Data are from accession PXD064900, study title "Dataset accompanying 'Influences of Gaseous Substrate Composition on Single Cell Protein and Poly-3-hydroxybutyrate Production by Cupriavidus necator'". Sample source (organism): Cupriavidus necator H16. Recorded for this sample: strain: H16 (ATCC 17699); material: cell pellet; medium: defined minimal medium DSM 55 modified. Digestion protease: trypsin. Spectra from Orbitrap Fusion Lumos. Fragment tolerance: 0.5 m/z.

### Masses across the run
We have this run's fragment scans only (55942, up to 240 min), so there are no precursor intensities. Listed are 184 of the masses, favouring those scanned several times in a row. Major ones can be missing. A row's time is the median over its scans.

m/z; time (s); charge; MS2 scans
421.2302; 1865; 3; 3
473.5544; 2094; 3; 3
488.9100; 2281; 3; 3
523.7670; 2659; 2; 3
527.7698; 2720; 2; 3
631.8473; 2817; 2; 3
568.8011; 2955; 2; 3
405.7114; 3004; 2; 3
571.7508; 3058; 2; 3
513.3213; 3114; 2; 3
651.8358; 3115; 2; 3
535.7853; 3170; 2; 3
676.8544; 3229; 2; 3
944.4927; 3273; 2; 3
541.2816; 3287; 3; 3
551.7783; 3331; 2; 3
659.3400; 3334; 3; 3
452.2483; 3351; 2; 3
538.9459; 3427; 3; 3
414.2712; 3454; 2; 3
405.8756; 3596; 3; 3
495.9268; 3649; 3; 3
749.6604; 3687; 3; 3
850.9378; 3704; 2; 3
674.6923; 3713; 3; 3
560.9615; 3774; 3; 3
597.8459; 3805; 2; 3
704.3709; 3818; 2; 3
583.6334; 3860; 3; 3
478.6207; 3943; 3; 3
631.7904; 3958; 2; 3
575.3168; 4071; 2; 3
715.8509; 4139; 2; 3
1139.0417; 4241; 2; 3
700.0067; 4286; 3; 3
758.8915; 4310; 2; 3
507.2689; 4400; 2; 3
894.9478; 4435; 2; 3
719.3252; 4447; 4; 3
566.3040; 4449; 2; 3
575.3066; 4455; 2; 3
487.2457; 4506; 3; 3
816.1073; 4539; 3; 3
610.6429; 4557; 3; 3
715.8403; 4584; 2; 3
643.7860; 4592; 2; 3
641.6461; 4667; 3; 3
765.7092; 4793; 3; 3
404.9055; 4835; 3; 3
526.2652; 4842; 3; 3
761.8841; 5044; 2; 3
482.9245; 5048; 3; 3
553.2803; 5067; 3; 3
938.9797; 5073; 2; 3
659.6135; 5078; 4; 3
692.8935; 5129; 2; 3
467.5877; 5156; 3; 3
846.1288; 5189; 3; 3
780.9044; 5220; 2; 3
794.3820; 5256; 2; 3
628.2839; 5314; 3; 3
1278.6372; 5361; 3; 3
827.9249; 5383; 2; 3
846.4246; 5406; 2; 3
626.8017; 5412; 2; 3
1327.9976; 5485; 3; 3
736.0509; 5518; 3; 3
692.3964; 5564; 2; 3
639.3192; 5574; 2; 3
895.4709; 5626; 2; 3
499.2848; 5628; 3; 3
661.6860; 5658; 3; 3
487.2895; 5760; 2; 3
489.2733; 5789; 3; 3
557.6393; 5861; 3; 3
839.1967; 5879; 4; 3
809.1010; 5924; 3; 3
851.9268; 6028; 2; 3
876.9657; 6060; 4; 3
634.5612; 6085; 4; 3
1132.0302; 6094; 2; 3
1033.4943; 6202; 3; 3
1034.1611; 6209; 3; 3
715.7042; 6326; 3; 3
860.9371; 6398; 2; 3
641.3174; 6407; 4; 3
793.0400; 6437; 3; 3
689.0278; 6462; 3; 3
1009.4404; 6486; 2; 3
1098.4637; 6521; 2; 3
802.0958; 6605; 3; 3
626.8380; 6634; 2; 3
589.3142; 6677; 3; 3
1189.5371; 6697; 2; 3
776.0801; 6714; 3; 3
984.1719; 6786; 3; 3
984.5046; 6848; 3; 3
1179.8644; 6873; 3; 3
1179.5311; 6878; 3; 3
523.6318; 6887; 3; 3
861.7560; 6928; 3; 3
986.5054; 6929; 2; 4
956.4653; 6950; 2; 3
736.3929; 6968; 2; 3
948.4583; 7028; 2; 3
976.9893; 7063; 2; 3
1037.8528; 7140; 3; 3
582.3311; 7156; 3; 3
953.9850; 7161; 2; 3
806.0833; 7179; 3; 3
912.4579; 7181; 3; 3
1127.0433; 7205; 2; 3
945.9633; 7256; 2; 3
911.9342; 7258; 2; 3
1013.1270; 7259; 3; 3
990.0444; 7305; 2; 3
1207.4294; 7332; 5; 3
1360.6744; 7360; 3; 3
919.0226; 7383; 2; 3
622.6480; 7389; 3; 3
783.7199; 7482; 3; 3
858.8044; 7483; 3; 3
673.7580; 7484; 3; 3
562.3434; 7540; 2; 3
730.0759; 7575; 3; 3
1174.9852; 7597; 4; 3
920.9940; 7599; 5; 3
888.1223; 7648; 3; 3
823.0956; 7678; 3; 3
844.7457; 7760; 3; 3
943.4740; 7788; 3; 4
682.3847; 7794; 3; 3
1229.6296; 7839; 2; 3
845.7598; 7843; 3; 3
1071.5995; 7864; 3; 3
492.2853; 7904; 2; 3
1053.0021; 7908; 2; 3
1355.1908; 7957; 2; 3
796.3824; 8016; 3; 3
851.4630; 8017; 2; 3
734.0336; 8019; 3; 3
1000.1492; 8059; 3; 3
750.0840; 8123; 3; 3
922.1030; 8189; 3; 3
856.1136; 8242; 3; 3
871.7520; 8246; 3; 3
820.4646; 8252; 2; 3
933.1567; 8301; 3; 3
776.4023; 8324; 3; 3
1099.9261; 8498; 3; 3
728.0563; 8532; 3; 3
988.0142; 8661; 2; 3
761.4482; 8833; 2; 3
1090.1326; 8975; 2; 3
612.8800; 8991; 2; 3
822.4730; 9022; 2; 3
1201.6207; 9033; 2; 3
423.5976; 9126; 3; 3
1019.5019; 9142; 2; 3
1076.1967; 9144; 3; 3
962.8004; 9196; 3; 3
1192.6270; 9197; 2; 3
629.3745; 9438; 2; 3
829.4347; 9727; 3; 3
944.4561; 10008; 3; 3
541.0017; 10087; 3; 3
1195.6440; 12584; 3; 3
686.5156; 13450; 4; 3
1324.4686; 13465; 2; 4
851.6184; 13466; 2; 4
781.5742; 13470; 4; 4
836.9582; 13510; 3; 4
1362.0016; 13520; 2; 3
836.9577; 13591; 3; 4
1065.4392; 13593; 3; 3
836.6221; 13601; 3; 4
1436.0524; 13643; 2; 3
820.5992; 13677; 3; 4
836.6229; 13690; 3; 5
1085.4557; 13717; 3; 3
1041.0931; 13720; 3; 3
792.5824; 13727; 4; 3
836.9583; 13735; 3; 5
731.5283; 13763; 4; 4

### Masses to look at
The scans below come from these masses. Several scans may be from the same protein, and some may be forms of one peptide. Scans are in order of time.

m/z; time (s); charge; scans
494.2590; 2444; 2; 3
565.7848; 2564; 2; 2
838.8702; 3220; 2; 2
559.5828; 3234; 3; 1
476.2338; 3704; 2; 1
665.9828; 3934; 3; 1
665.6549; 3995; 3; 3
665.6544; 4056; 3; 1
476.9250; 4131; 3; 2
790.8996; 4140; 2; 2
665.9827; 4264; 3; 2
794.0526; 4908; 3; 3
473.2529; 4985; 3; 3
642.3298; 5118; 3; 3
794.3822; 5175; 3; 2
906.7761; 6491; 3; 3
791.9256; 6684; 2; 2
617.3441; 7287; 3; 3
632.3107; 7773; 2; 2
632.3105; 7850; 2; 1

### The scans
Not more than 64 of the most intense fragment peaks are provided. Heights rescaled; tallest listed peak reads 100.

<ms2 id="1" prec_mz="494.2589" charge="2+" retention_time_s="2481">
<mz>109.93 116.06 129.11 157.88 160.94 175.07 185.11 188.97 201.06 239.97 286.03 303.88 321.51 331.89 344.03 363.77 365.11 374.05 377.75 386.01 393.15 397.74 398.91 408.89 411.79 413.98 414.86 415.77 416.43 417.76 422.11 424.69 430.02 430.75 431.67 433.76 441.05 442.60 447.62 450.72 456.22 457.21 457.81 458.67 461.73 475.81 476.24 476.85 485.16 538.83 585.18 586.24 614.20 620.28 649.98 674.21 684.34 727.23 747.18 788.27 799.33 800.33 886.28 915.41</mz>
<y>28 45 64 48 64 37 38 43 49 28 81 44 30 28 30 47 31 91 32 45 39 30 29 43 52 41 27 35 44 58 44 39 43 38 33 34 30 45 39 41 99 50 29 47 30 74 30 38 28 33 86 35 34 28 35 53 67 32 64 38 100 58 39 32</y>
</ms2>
Interpreted peaks: y1 +R at 175.07, y4 +PAL at 456.22, y5 +E at 585.18, y6 +V at 684.34, y7 +D at 799.33, y8 +S at 886.28, b2 +TS at 188.97, b3-H2O at 286.03, a2 at 160.94, prec-H2O^2 at 485.16, y5 isotope at 586.24, y7 isotope at 800.33
Likeliest peptide: TSDVEPALR [0.99]
Protein: Acetolactate synthase (E6A55_05240, A0AAE6DFF6)

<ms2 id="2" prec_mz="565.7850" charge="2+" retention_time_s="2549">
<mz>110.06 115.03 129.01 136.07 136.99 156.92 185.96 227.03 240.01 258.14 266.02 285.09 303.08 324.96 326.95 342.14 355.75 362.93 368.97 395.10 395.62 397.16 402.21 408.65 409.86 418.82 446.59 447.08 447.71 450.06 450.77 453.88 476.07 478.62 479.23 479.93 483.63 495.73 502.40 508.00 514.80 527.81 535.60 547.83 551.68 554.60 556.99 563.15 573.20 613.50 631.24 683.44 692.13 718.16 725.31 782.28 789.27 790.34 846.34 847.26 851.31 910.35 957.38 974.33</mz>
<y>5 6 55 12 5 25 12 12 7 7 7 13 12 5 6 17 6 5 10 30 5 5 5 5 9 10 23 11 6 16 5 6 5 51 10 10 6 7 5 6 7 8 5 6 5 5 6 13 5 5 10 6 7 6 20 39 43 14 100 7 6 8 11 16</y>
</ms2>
Interpreted peaks: y2 +QR at 303.08, y3 +M(ox) at 450.06, y4 +L at 563.15, y6 +PE at 789.27, y6^2 at 395.10, y7 +G at 846.34, y8 +Q at 974.33, b2 +GV at 156.92, b3 +Q at 285.09, b4 +G at 342.14, y8-NH3 at 957.38, y8-H2O^2 at 478.62, b4-NH3 at 324.96, a2 at 129.01, y6 isotope at 790.34, y7 isotope at 847.26
Likeliest peptide: GVQGPELM(ox)QR [0.99]
Protein: Thioredoxin reductase (H16_A0753, Q0KDM0)

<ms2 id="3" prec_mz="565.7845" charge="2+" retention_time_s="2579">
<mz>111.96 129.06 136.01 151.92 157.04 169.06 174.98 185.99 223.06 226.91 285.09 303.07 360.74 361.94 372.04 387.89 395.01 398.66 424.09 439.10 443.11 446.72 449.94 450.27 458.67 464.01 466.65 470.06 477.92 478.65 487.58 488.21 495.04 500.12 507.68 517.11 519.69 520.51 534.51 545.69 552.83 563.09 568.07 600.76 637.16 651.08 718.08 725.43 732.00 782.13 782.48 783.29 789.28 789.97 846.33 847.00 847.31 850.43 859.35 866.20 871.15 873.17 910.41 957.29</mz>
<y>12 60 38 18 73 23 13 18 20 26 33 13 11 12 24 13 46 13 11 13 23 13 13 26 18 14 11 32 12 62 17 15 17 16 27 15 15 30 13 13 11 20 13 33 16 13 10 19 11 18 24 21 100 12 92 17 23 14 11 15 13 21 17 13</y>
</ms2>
The same precursor as scan 2. Shared peaks include scan 2's b2, b3, y2, y3, y4, y6, y6^2 and y7.
Interpreted peaks: y1 +R at 174.98, y2 +Q at 303.07, y3 +M(ox) at 450.27, y4 +L at 563.09, y6 +PE at 789.28, y6^2 at 395.01, y7 +G at 846.33, b2 +GV at 157.04, b3 +Q at 285.09, b5 +GP at 439.10, a2 at 129.06
Likeliest peptide: GVQGPELM(ox)QR [0.99]
Protein: Thioredoxin reductase (H16_A0753, Q0KDM0)

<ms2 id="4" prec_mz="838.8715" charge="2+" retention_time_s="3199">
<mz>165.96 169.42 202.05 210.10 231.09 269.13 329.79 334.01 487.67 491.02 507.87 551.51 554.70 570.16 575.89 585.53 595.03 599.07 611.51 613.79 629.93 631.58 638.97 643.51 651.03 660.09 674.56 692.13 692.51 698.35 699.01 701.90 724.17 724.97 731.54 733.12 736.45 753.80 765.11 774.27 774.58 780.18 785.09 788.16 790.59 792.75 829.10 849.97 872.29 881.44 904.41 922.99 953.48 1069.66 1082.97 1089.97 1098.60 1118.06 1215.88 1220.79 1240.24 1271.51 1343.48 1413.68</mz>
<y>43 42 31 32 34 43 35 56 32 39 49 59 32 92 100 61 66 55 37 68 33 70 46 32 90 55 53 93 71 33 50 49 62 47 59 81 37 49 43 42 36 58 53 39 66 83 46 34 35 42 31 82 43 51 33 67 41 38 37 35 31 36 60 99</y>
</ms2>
Interpreted peaks: y8 at 953.48, y10^2 +GE at 570.16, y12 +FG at 1343.48, b3 +DAM(ox) at 334.01, b6 +FGG at 595.03, b7 +E at 724.17
Likeliest peptide: DAM(ox)FGGEPVNTTEHR [0.90]
Protein: Glucose-6-phosphate isomerase (pgi, Q0K135)

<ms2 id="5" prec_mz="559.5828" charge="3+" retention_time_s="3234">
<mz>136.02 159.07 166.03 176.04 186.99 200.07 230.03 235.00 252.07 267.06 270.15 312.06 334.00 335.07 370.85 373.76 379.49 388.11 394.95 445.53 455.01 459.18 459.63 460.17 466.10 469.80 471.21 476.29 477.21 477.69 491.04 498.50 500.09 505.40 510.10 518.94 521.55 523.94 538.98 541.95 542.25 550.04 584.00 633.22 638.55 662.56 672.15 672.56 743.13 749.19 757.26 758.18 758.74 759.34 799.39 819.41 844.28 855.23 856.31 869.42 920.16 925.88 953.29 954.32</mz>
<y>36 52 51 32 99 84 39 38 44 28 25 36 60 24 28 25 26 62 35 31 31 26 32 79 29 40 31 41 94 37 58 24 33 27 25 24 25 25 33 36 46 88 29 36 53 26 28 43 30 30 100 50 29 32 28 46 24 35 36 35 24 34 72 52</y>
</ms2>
Interpreted peaks: y2 +HR at 312.06, y4 +TE at 542.25, y6 +NT at 757.26, y7 +V at 856.31, y8 +P at 953.29, y8^2 at 477.21, y9^2 +E at 541.95, y12^2 +FGG at 672.56, y14^3 +AM(ox) at 521.55, b2 +DA at 186.99, b3 +M(ox) at 334.00, b9 at 920.16, a2 at 159.07, a5 at 510.10, y6 isotope at 758.18, y8 isotope at 954.32
Likeliest peptide: DAM(ox)FGGEPVNTTEHR [0.99]
Protein: Glucose-6-phosphate isomerase (pgi, Q0K135)

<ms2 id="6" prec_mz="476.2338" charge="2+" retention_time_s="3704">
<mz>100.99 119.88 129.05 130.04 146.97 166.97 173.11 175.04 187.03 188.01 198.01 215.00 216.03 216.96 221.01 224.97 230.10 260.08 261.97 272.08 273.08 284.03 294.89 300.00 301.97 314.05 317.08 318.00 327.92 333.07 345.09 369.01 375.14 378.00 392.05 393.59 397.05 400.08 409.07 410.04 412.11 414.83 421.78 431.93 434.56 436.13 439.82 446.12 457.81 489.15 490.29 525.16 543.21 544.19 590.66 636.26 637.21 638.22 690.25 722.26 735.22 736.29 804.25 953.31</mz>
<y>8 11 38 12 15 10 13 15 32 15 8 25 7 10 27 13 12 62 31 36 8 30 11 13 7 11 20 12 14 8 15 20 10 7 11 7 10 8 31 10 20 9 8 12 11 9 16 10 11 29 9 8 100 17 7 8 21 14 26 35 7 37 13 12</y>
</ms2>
Interpreted peaks: y1 +K at 146.97, y2 +L at 260.08, y3 +D at 375.14, y4 +A at 446.12, y5 +P at 543.21, y5^2 at 272.08, y6 +F at 690.25, y7 +N at 804.25, b2 +M(ox)N at 261.97, b3 +F at 409.07, y1-H2O at 129.05, y5-H2O at 525.16, y7-H2O^2 at 393.59, b3-NH3 at 392.05, b4-NH3 at 489.15, b3 isotope at 410.04, b4-NH3 isotope at 490.29, y5 isotope at 544.19
Likeliest peptide: M(ox)NFPADLK [0.99]
Protein: Glycine cleavage system H protein (gcvH, Q0K5P4)

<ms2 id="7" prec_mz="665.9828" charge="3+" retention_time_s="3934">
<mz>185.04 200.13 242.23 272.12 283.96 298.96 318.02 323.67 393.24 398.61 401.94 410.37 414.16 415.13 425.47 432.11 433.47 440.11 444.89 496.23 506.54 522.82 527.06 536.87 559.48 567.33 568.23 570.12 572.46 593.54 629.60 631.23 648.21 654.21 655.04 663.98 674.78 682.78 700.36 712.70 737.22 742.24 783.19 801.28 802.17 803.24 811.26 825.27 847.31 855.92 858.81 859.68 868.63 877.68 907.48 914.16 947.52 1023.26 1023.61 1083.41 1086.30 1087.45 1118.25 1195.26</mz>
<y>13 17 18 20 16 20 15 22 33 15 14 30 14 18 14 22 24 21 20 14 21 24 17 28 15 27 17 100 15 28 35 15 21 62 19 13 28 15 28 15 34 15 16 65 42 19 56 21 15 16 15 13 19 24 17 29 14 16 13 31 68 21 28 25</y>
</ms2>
Interpreted peaks: y4 at 496.23, y5 +A at 567.33, y6 +S at 654.21, y7 +M(ox) at 801.28, y8 +L at 914.16, y10 +N(deam)G at 1086.30, y11^2 +V at 593.54, y14^2 +GDD at 737.22, y17^2 +PAN at 877.68, b2 +LK at 242.23, b4 +PA at 410.37, b8 at 811.26, b4-NH3 at 393.24, y7-H2O or a8 at 783.19, y6 isotope at 655.04, y7 isotope at 802.17, y10 isotope at 1087.45
Likeliest peptide: LKPANGDDVN(deam)GLM(ox)SADAYK [0.95]
Protein: Glycine cleavage system H protein (gcvH, Q0K5P4)

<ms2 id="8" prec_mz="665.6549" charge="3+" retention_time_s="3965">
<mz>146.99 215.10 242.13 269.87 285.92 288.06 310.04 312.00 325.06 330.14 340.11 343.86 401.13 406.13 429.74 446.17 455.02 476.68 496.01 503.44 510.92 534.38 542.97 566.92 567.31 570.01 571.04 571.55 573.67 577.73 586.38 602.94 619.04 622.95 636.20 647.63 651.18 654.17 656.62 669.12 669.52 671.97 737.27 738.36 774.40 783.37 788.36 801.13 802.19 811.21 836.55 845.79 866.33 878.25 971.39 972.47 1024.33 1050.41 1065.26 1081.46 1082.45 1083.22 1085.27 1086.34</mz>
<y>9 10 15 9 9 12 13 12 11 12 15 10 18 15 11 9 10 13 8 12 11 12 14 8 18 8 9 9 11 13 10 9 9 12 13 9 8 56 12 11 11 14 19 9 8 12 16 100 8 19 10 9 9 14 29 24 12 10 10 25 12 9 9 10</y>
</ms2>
Compared with scan 7, this peptide measures about 0.98 Da lighter. Recurring here: that scan's b2, b8, y4, y5, y6 and y7.
Interpreted peaks: y1 +K at 146.99, y2 +Y at 310.04, y4 +DA at 496.01, y5 +A at 567.31, y6 +S at 654.17, y7 +M(ox) at 801.13, y7^2 at 401.13, y9 +GL at 971.39, b2 +LK at 242.13, b8 at 811.21, b8^2 at 406.13, b10 +VN at 1024.33, b11 +G at 1081.46, y6-H2O at 636.20, y7 isotope at 802.19, b11 isotope at 1082.45
Likeliest peptide: LKPANGDDVNGLM(ox)SADAYK [0.99]
Protein: Glycine cleavage system H protein (gcvH, Q0K5P4)

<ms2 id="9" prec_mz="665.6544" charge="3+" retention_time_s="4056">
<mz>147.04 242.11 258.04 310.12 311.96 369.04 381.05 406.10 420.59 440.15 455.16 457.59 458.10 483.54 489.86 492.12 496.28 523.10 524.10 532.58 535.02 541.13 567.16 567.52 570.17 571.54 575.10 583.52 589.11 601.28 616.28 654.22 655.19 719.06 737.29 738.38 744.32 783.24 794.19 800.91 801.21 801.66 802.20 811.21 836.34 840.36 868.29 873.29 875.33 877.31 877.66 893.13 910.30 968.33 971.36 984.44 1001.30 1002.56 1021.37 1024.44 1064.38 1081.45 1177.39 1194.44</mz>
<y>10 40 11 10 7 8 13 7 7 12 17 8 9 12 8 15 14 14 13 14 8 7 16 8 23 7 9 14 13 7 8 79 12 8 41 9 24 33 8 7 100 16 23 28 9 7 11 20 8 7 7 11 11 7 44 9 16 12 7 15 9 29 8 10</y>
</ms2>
Same precursor as scan 8, but 2 min later. Shared peaks include scan 8's b10, b11, y1, y2, y5, y6, y7 and y9.
Interpreted peaks: y1 +K at 147.04, y2 +Y at 310.12, y3 +A at 381.05, y5 +AD at 567.16, y6 +S at 654.22, y7 +M(ox) at 801.21, y8^2 +L at 457.59, y9 +G at 971.36, y17^2 at 877.31, b2 +LK at 242.11, b8 at 811.21, b8^2 at 406.10, b9 +V at 910.30, b10 +N at 1024.44, b11 +G at 1081.45, b11^2 at 541.13, b12 +L at 1194.44, y17-H2O^2 at 868.29, b8-NH3 at 794.19, b11-NH3 at 1064.38, y4 or a5 at 496.28, y7-H2O or a8 at 783.24, y6 isotope at 655.19
Likeliest peptide: LKPANGDDVNGLM(ox)SADAYK [0.99]
Protein: Glycine cleavage system H protein (gcvH, Q0K5P4)

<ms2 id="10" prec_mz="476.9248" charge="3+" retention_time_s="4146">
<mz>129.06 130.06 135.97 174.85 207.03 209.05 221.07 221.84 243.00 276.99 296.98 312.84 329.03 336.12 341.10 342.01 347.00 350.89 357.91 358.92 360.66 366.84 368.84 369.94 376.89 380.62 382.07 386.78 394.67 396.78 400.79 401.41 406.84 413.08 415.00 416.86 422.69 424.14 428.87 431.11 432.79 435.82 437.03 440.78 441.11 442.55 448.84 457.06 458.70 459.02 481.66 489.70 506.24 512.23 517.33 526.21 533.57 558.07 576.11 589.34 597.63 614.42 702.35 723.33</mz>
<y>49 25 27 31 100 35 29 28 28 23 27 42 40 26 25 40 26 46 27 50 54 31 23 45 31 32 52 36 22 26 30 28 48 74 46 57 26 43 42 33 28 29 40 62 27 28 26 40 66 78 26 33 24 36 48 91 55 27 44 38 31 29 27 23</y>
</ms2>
Interpreted peaks: y8^2 at 489.70, y9^2 +S at 533.57, a2 at 207.03, a3 at 336.12, b7^2 or y6^2 at 382.07
Likeliest peptide: SFESTNPIHLKR [0.95]
Protein: Ferric uptake regulation protein (fur, Q0K502)

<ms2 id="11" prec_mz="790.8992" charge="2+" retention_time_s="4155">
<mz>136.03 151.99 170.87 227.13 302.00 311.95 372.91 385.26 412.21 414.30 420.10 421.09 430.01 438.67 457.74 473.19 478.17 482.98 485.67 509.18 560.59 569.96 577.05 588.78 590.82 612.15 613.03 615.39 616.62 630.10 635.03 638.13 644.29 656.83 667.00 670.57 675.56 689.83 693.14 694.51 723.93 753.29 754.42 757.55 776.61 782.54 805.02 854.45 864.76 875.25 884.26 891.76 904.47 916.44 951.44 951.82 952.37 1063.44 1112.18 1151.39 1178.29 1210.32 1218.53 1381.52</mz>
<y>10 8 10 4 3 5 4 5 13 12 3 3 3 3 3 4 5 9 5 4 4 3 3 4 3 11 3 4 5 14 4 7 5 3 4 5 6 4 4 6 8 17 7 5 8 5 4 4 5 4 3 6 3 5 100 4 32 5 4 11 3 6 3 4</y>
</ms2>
Interpreted peaks: y4 at 414.30, y7 +PEL at 753.29, y8 +T at 854.45, y9 +P at 951.44, y11 +AE at 1151.39, y13 +TE at 1381.52, b5 at 430.01, b7 +AE at 630.10, y5-H2O at 509.18, y10-NH3 at 1063.44, b5-H2O at 412.21, b6-H2O at 482.98, b7-H2O at 612.15, a6 at 473.19, b7-H2O isotope at 613.03, y7 isotope at 754.42
Likeliest peptide: AGATEAEPTPELPARA [0.90]
Protein: Ferric uptake regulation protein (fur, Q0K502)

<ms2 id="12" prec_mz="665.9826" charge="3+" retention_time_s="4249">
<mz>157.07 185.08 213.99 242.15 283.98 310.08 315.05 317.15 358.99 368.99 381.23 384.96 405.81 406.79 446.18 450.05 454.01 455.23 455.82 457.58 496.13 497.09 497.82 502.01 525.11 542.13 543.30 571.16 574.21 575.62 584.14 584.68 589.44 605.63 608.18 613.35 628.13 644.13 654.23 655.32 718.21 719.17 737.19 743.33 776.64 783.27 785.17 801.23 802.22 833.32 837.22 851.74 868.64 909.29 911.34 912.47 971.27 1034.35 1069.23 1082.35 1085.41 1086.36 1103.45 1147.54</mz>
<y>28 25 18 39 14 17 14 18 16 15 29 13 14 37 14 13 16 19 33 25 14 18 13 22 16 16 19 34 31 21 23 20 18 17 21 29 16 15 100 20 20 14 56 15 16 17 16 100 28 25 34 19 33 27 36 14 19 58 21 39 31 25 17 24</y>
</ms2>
The same precursor as scan 7, but 5 min later. A modification may sit on another residue here, which would move the fragments between the two sites. The peaks in common include scan 7's b2, y4, y6 and y7.
Interpreted peaks: y2 +YK at 310.08, y3 +A at 381.23, y4 +D at 496.13, y6 +SA at 654.23, y7 +M(ox) at 801.23, y9 +GL at 971.27, y10 +N at 1085.41, y10^2 at 543.30, b2 +LK at 242.15, b5 +PAN(deam) at 525.11, b8^2 +GDD at 406.79, b9 +V at 911.34, b11 +NG at 1082.35, y7-H2O at 783.27, b12-H2O^2 at 589.44, y6 isotope at 655.32, y7 isotope at 802.22, b9 isotope at 912.47, y10 isotope at 1086.36
Likeliest peptide: LKPAN(deam)GDDVNGLM(ox)SADAYK [0.90]
Protein: Glycine cleavage system H protein (gcvH, Q0K5P4)

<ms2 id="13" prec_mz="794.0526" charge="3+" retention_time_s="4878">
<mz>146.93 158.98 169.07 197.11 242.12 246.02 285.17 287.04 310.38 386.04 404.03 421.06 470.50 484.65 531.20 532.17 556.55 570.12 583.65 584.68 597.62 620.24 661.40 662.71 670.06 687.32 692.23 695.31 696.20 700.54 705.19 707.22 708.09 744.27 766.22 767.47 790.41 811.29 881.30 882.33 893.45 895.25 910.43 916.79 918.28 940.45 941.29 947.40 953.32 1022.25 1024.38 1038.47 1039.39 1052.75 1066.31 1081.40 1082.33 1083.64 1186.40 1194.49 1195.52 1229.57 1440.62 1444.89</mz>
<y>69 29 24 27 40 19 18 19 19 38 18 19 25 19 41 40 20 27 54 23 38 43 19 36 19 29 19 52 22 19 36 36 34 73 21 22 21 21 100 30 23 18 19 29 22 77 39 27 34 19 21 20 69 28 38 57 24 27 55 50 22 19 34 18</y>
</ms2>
Against scan 8, the neutral mass is about 385.19 Da heavier. Recurring here: that scan's b2, b8 and b11. Moved by the same mass: that scan's y1 to 532.17 (y6 here), y2 to 695.31 (y7 here), y4 to 881.30 (y9 here), y6 to 1039.39 (y11 here), y7 to 1186.40 (y12 here).
Interpreted peaks: y2 +GA at 146.93, y3 +V at 246.02, y5 +AS at 404.03, y6 +K at 532.17, y7 +Y at 695.31, y8 +A at 766.22, y9 +D at 881.30, y11 +SA at 1039.39, y12 +M(ox) at 1186.40, b2 +LK at 242.12, b8 at 811.29, b9 +V at 910.43, b11 +NG at 1081.40, b12 +L at 1194.49, b12^2 at 597.62, b10 or b20^2 at 1024.38, y9 isotope at 882.33, b11 isotope at 1082.33, b12 isotope at 1195.52
Likeliest peptide: LKPANGDDVNGLM(ox)SADAYKASVGA [0.99]
Protein: Glycine cleavage system H protein (gcvH, Q0K5P4)

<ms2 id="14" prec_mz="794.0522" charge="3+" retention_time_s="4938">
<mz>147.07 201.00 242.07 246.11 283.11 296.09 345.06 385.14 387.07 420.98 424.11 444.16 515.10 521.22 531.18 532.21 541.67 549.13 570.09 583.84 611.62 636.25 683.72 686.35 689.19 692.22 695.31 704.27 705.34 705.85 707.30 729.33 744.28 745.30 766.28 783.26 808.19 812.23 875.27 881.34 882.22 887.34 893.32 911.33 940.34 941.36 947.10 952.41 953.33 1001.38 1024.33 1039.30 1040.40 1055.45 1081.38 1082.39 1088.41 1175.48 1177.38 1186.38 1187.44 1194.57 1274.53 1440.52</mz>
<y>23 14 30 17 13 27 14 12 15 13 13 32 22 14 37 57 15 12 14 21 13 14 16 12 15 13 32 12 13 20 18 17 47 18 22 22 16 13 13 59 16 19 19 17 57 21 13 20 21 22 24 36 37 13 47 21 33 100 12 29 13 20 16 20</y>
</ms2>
The same precursor as scan 13. Recurring here: that scan's y2, y3, y6, y7, y8, y9, y11 and y12.
Interpreted peaks: y2 +GA at 147.07, y3 +V at 246.11, y6 +KAS at 532.21, y7 +Y at 695.31, y8 +A at 766.28, y9 +D at 881.34, y10 +A at 952.41, y11 +S at 1039.30, y12 +M(ox) at 1186.38, b2 +LK at 242.07, b11 at 1081.38, b11^2 at 541.67, b12 +L at 1194.57, b16^2 at 808.19, b9-NH3 at 893.32, b14-H2O^2 at 705.85, a8 at 783.26, b10 or b20^2 at 1024.33, y9 isotope at 882.22, b11 isotope at 1082.39, y12 isotope at 1187.44
Likeliest peptide: LKPANGDDVNGLM(ox)SADAYKASVGA [0.99]
Protein: Glycine cleavage system H protein (gcvH, Q0K5P4)

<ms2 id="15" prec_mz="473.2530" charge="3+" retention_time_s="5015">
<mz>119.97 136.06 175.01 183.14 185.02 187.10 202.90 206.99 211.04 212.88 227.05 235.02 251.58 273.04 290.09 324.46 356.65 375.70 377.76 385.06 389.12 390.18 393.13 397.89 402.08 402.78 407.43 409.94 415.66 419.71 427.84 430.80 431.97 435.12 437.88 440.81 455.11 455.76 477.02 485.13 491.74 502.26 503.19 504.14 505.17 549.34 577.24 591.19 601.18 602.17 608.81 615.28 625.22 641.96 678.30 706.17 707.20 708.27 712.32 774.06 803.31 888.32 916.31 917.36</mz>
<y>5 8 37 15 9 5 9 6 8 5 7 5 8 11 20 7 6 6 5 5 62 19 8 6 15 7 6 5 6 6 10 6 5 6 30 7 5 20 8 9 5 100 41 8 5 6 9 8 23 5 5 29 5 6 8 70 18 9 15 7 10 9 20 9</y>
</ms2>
Interpreted peaks: y1 +R at 175.01, y2 +D at 290.09, y3 +V at 389.12, y4 +L at 502.26, y4^2 at 251.58, y5 +I at 615.28, y6 +P at 712.32, y6^2 at 356.65, b2 +DS at 202.90, b5 +FRA at 577.24, b6 +E at 706.17, b7 +P at 803.31, b7^2 at 402.08, b8 +I at 916.31, y2-NH3 at 273.04, y4-NH3 at 485.13, b2-H2O at 185.02, b7-H2O^2 at 393.13, immonium F at 119.97, y3 isotope at 390.18, y4 isotope at 503.19, b6 isotope at 707.20, b8 isotope at 917.36
Likeliest peptide: DSFRAEPILVDR [0.99]
Protein: Thioredoxin reductase (H16_A0753, Q0KDM0)

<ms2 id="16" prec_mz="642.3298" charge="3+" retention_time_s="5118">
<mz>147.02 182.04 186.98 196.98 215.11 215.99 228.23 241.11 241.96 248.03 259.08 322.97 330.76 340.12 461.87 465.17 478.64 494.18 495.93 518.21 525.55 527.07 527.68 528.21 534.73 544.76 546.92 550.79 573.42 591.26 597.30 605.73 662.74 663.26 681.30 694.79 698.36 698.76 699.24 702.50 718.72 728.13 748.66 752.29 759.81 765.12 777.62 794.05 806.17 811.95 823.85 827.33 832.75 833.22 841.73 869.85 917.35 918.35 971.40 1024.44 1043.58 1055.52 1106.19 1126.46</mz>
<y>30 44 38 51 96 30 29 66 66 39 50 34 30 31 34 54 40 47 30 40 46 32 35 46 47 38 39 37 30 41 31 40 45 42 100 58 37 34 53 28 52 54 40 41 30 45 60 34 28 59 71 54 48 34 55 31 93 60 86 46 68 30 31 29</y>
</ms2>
Interpreted peaks: y9 at 917.35, y10^2 +H at 528.21, y14^2 at 662.74, y15^2 +A at 698.36, y17^2 +GT at 777.62, b11-H2O^2 at 495.93, a2 at 215.11, y9 isotope at 918.35
Likeliest peptide: ELEGTAGAAAHDASTAALIR [0.90]
Protein: Glucose-6-phosphate isomerase (pgi, Q0K135)

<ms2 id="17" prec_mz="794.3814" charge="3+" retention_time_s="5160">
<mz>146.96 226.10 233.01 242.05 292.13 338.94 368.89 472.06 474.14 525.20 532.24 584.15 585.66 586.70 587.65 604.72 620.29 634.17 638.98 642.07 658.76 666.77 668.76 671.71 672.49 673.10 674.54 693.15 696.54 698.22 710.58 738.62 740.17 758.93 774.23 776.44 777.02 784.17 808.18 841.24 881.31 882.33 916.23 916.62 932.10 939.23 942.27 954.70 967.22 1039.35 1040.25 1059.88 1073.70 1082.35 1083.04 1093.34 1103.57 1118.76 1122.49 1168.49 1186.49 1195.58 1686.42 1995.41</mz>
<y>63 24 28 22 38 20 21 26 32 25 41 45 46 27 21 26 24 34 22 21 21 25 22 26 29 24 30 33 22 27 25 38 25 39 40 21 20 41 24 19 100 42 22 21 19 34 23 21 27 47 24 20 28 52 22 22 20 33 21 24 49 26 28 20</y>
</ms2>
Interpreted peaks: y2 +GA at 146.96, y6 at 532.24, y9 +DAY at 881.31, y11 +SA at 1039.35, y12 +M(ox) at 1186.49, b2 +LK at 242.05, b3 +P at 338.94, b11 at 1082.35, b12 +L at 1195.58, b13^2 +M(ox) at 671.71, b16^2 +SAD at 808.18, b17 +A at 1686.42, y12-H2O at 1168.49, y16-H2O^2 at 777.02, b18-H2O^2 at 916.23, b21-NH3^2 or b21-H2O^2 at 1059.88, y9 isotope at 882.33, y11 isotope at 1040.25
Likeliest peptide: LKPANGDDVN(deam)GLM(ox)SADAYKASVGA [0.45]; LKPAN(deam)GDDVNGLM(ox)SADAYKASVGA [0.35]; something else [0.20]
Protein: Glycine cleavage system H protein (gcvH, Q0K5P4)

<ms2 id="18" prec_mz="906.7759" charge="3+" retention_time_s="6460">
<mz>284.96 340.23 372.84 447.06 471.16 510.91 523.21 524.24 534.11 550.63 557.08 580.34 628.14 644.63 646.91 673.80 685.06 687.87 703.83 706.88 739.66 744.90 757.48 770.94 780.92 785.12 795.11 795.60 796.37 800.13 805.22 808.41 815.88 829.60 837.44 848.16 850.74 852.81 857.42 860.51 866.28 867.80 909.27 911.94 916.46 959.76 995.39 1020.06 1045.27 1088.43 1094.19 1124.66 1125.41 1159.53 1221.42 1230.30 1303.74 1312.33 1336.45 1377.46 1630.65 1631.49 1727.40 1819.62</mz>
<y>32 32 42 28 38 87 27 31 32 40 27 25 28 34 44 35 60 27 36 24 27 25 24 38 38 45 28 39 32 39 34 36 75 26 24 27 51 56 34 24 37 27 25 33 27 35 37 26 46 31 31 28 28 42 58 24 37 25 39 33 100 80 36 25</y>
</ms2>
Interpreted peaks: y7 at 916.46, y10 +AGD at 1159.53, y10^2 at 580.34, y11 +A at 1230.30, y12 +F at 1377.46, y17^2 at 909.27, y18^2 +T at 959.76, y19^2 +A at 995.39, y20^2 +T at 1045.27, b16^2 at 744.90, y4-NH3 at 557.08, y15^2 or b18^2 at 815.88, y9 or b12 at 1088.43, y15 or b18 at 1630.65
Likeliest peptide: SGLQGDATATSVPGVFAAGDVQDHVYR [0.90]
Protein: Thioredoxin reductase (H16_A0753, Q0KDM0)

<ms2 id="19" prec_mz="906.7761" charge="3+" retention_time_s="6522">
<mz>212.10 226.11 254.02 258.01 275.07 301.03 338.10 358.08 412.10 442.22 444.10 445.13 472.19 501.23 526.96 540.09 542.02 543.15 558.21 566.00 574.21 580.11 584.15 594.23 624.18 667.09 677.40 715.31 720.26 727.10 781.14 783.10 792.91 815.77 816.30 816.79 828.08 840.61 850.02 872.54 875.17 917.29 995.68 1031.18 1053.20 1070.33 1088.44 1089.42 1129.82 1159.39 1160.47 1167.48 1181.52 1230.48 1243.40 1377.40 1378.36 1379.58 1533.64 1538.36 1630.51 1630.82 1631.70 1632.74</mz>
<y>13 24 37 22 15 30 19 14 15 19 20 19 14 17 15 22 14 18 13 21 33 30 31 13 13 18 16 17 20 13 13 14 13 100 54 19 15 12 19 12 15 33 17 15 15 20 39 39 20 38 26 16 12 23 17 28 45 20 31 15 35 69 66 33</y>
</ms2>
Same precursor as scan 18. Shared peaks include that scan's y10, y10^2, y11 and y12.
Interpreted peaks: y2 +YR at 338.10, y4 +HV at 574.21, y8 at 1031.18, y10 +AG at 1159.39, y10^2 at 580.11, y11 +A at 1230.48, y12 +F at 1377.40, y14 +GV at 1533.64, b3 +SGL at 258.01, b6 +QGD at 558.21, b6-H2O at 540.09, b13-H2O^2 at 584.15, a4 at 358.08, y15^2 or b18^2 at 815.77, b12-H2O or y9-H2O at 1070.33, y9 or b12 at 1088.44, y23^2 or b13-H2O at 1167.48, y15 or b18 at 1630.51, y10 isotope at 1160.47
Likeliest peptide: SGLQGDATATSVPGVFAAGDVQDHVYR [0.90]
Protein: Thioredoxin reductase (H16_A0753, Q0KDM0)

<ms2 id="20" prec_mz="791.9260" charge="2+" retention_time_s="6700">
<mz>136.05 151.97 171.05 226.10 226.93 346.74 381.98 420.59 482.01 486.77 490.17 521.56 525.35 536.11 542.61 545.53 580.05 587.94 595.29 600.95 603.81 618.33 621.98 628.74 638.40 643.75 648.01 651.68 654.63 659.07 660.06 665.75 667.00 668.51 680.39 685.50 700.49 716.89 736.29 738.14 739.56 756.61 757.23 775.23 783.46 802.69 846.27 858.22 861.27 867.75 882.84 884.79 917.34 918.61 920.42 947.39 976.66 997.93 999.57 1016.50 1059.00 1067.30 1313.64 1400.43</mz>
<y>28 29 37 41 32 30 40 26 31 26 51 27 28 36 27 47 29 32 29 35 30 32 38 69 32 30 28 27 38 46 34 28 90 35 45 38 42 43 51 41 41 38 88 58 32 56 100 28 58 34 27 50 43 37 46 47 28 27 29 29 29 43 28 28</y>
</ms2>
Interpreted peaks: y7 at 775.23, y8 +A at 846.27, y9 +A at 917.34, y12^2 +GAL at 580.05, b5 at 482.01, a2 at 171.05, a6 at 525.35
Likeliest peptide: VVEPGALAAEVEATAR [0.90]
Protein: Enoyl-CoA hydratase/isomerase (H16_A2979, Q0K7G6)

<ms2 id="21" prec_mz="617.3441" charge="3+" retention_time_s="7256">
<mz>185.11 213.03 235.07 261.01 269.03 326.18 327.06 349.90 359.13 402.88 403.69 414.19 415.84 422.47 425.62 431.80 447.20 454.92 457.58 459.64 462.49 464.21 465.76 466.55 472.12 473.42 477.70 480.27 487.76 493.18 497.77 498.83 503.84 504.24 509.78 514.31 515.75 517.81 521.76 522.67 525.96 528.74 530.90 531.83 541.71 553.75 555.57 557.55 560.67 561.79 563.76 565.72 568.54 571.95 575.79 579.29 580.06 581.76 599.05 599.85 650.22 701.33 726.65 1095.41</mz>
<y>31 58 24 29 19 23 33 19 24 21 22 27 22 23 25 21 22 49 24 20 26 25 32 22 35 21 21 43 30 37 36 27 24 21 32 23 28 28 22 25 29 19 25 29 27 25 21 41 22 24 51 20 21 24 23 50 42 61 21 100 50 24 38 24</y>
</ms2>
Interpreted peaks: y4 at 480.27, y5 +V at 579.29, y6 +A at 650.22, y9^2 +YTA at 493.18, y10^2 +G at 521.76, y11^2 +A at 557.55, b2 +VL at 213.03, b3 +I at 326.18, b12^2 at 565.72, a2 at 185.11
Likeliest peptide: VLILGSGPAGYTAAVYAAR [0.90]
Protein: Thioredoxin reductase (H16_A0753, Q0KDM0)

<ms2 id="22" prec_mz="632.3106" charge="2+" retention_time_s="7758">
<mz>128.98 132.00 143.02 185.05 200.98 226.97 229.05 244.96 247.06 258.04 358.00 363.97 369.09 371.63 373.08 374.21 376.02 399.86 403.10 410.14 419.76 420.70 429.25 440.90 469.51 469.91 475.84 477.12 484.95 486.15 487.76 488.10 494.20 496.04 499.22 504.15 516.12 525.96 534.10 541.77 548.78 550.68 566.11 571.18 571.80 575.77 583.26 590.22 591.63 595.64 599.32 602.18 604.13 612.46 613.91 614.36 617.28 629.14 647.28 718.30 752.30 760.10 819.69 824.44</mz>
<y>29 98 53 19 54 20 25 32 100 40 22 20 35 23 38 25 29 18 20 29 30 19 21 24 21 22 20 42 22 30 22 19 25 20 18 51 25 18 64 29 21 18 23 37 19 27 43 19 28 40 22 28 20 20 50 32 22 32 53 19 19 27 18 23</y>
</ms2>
Interpreted peaks: y1 +L at 132.00, y2 +D at 247.06, y3 +E at 376.02, y5 +GA at 504.15, y6 +L at 617.28, b3 +GIS at 258.04, b5 +EM(ox) at 534.10, b6 +L at 647.28, y2-H2O at 229.05, y5-H2O at 486.15, b4-H2O at 369.09, b5-H2O at 516.12, a2 at 143.02
Likeliest peptide: GISEM(ox)LLGAEDL [0.99]
Protein: Acetolactate synthase (E6A55_05240, A0AAE6DFF6)

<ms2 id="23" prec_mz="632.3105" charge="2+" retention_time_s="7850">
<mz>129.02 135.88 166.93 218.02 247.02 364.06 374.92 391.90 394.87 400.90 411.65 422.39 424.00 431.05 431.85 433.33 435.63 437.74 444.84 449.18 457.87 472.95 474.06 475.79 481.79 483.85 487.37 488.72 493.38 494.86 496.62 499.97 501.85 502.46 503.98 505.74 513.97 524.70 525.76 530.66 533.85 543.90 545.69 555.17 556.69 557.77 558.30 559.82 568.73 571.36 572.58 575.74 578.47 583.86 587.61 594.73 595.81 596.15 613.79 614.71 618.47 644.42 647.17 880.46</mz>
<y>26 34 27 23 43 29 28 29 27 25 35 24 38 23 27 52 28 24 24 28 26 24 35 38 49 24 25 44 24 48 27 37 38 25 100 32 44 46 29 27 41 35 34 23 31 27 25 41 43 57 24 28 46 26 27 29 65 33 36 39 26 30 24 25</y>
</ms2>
The same precursor as scan 22, but 2 min later. Recurring here: that scan's b5, b6, y2 and y5.
Interpreted peaks: y2 +DL at 247.02, y5 +GAE at 503.98, b5 at 533.85, b6 +L at 647.17
Likeliest peptide: GISEM(ox)LLGAEDL [0.90]
Protein: Acetolactate synthase (E6A55_05240, A0AAE6DFF6)

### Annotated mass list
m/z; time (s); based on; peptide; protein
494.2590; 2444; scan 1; TSDVEPALR; Acetolactate synthase (A0AAE6DFF6)
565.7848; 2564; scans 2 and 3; GVQGPELM(ox)QR; Thioredoxin reductase (Q0KDM0)
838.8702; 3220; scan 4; DAM(ox)FGGEPVNTTEHR; pgi
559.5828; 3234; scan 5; DAM(ox)FGGEPVNTTEHR; pgi
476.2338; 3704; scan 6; M(ox)NFPADLK; gcvH
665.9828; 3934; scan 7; LKPANGDDVN(deam)GLM(ox)SADAYK; gcvH
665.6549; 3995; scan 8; LKPANGDDVNGLM(ox)SADAYK; gcvH
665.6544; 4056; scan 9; LKPANGDDVNGLM(ox)SADAYK; gcvH
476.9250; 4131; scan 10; SFESTNPIHLKR; fur
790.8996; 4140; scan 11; AGATEAEPTPELPARA; fur
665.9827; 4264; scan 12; LKPAN(deam)GDDVNGLM(ox)SADAYK; gcvH
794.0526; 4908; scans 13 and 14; LKPANGDDVNGLM(ox)SADAYKASVGA; gcvH
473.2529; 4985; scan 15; DSFRAEPILVDR; Thioredoxin reductase (Q0KDM0)
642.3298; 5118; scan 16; ELEGTAGAAAHDASTAALIR; pgi
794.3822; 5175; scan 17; LKPANGDDVN(deam)GLM(ox)SADAYKASVGA (site uncertain); gcvH
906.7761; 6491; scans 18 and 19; SGLQGDATATSVPGVFAAGDVQDHVYR; Thioredoxin reductase (Q0KDM0)
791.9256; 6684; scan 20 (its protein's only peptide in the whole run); VVEPGALAAEVEATAR; Enoyl-CoA hydratase/isomerase (Q0K7G6) (rests on one peptide)
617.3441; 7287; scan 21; VLILGSGPAGYTAAVYAAR; Thioredoxin reductase (Q0KDM0)
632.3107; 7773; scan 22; GISEM(ox)LLGAEDL; Acetolactate synthase (A0AAE6DFF6)
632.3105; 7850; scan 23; GISEM(ox)LLGAEDL; Acetolactate synthase (A0AAE6DFF6)

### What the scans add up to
- Scans 1, 22 and 23: 2 peptides of Acetolactate synthase (E6A55_05240, A0AAE6DFF6). These scans cover residues 537-545 and 576-587 of its 587 residues.
- Scans 2, 3, 15, 18, 19 and 21: 4 peptides of Thioredoxin reductase (H16_A0753, Q0KDM0). These scans cover residues 16-34, 66-75, 192-203 and 280-306 of its 330 residues.
- Scans 4, 5 and 16: 2 peptides of Glucose-6-phosphate isomerase (pgi, Q0K135). These scans cover residues 77-91 and 514-533 of its 544 residues.
- Scans 6, 7, 8, 9, 12, 13, 14 and 17: 3 peptides of Glycine cleavage system H protein (gcvH, Q0K5P4). These scans cover residues 1-8 and 103-126 of its 126 residues.
- Scans 10 and 11: 2 peptides of Ferric uptake regulation protein (fur, Q0K502). These scans cover residues 8-19 and 147-162 of its 162 residues.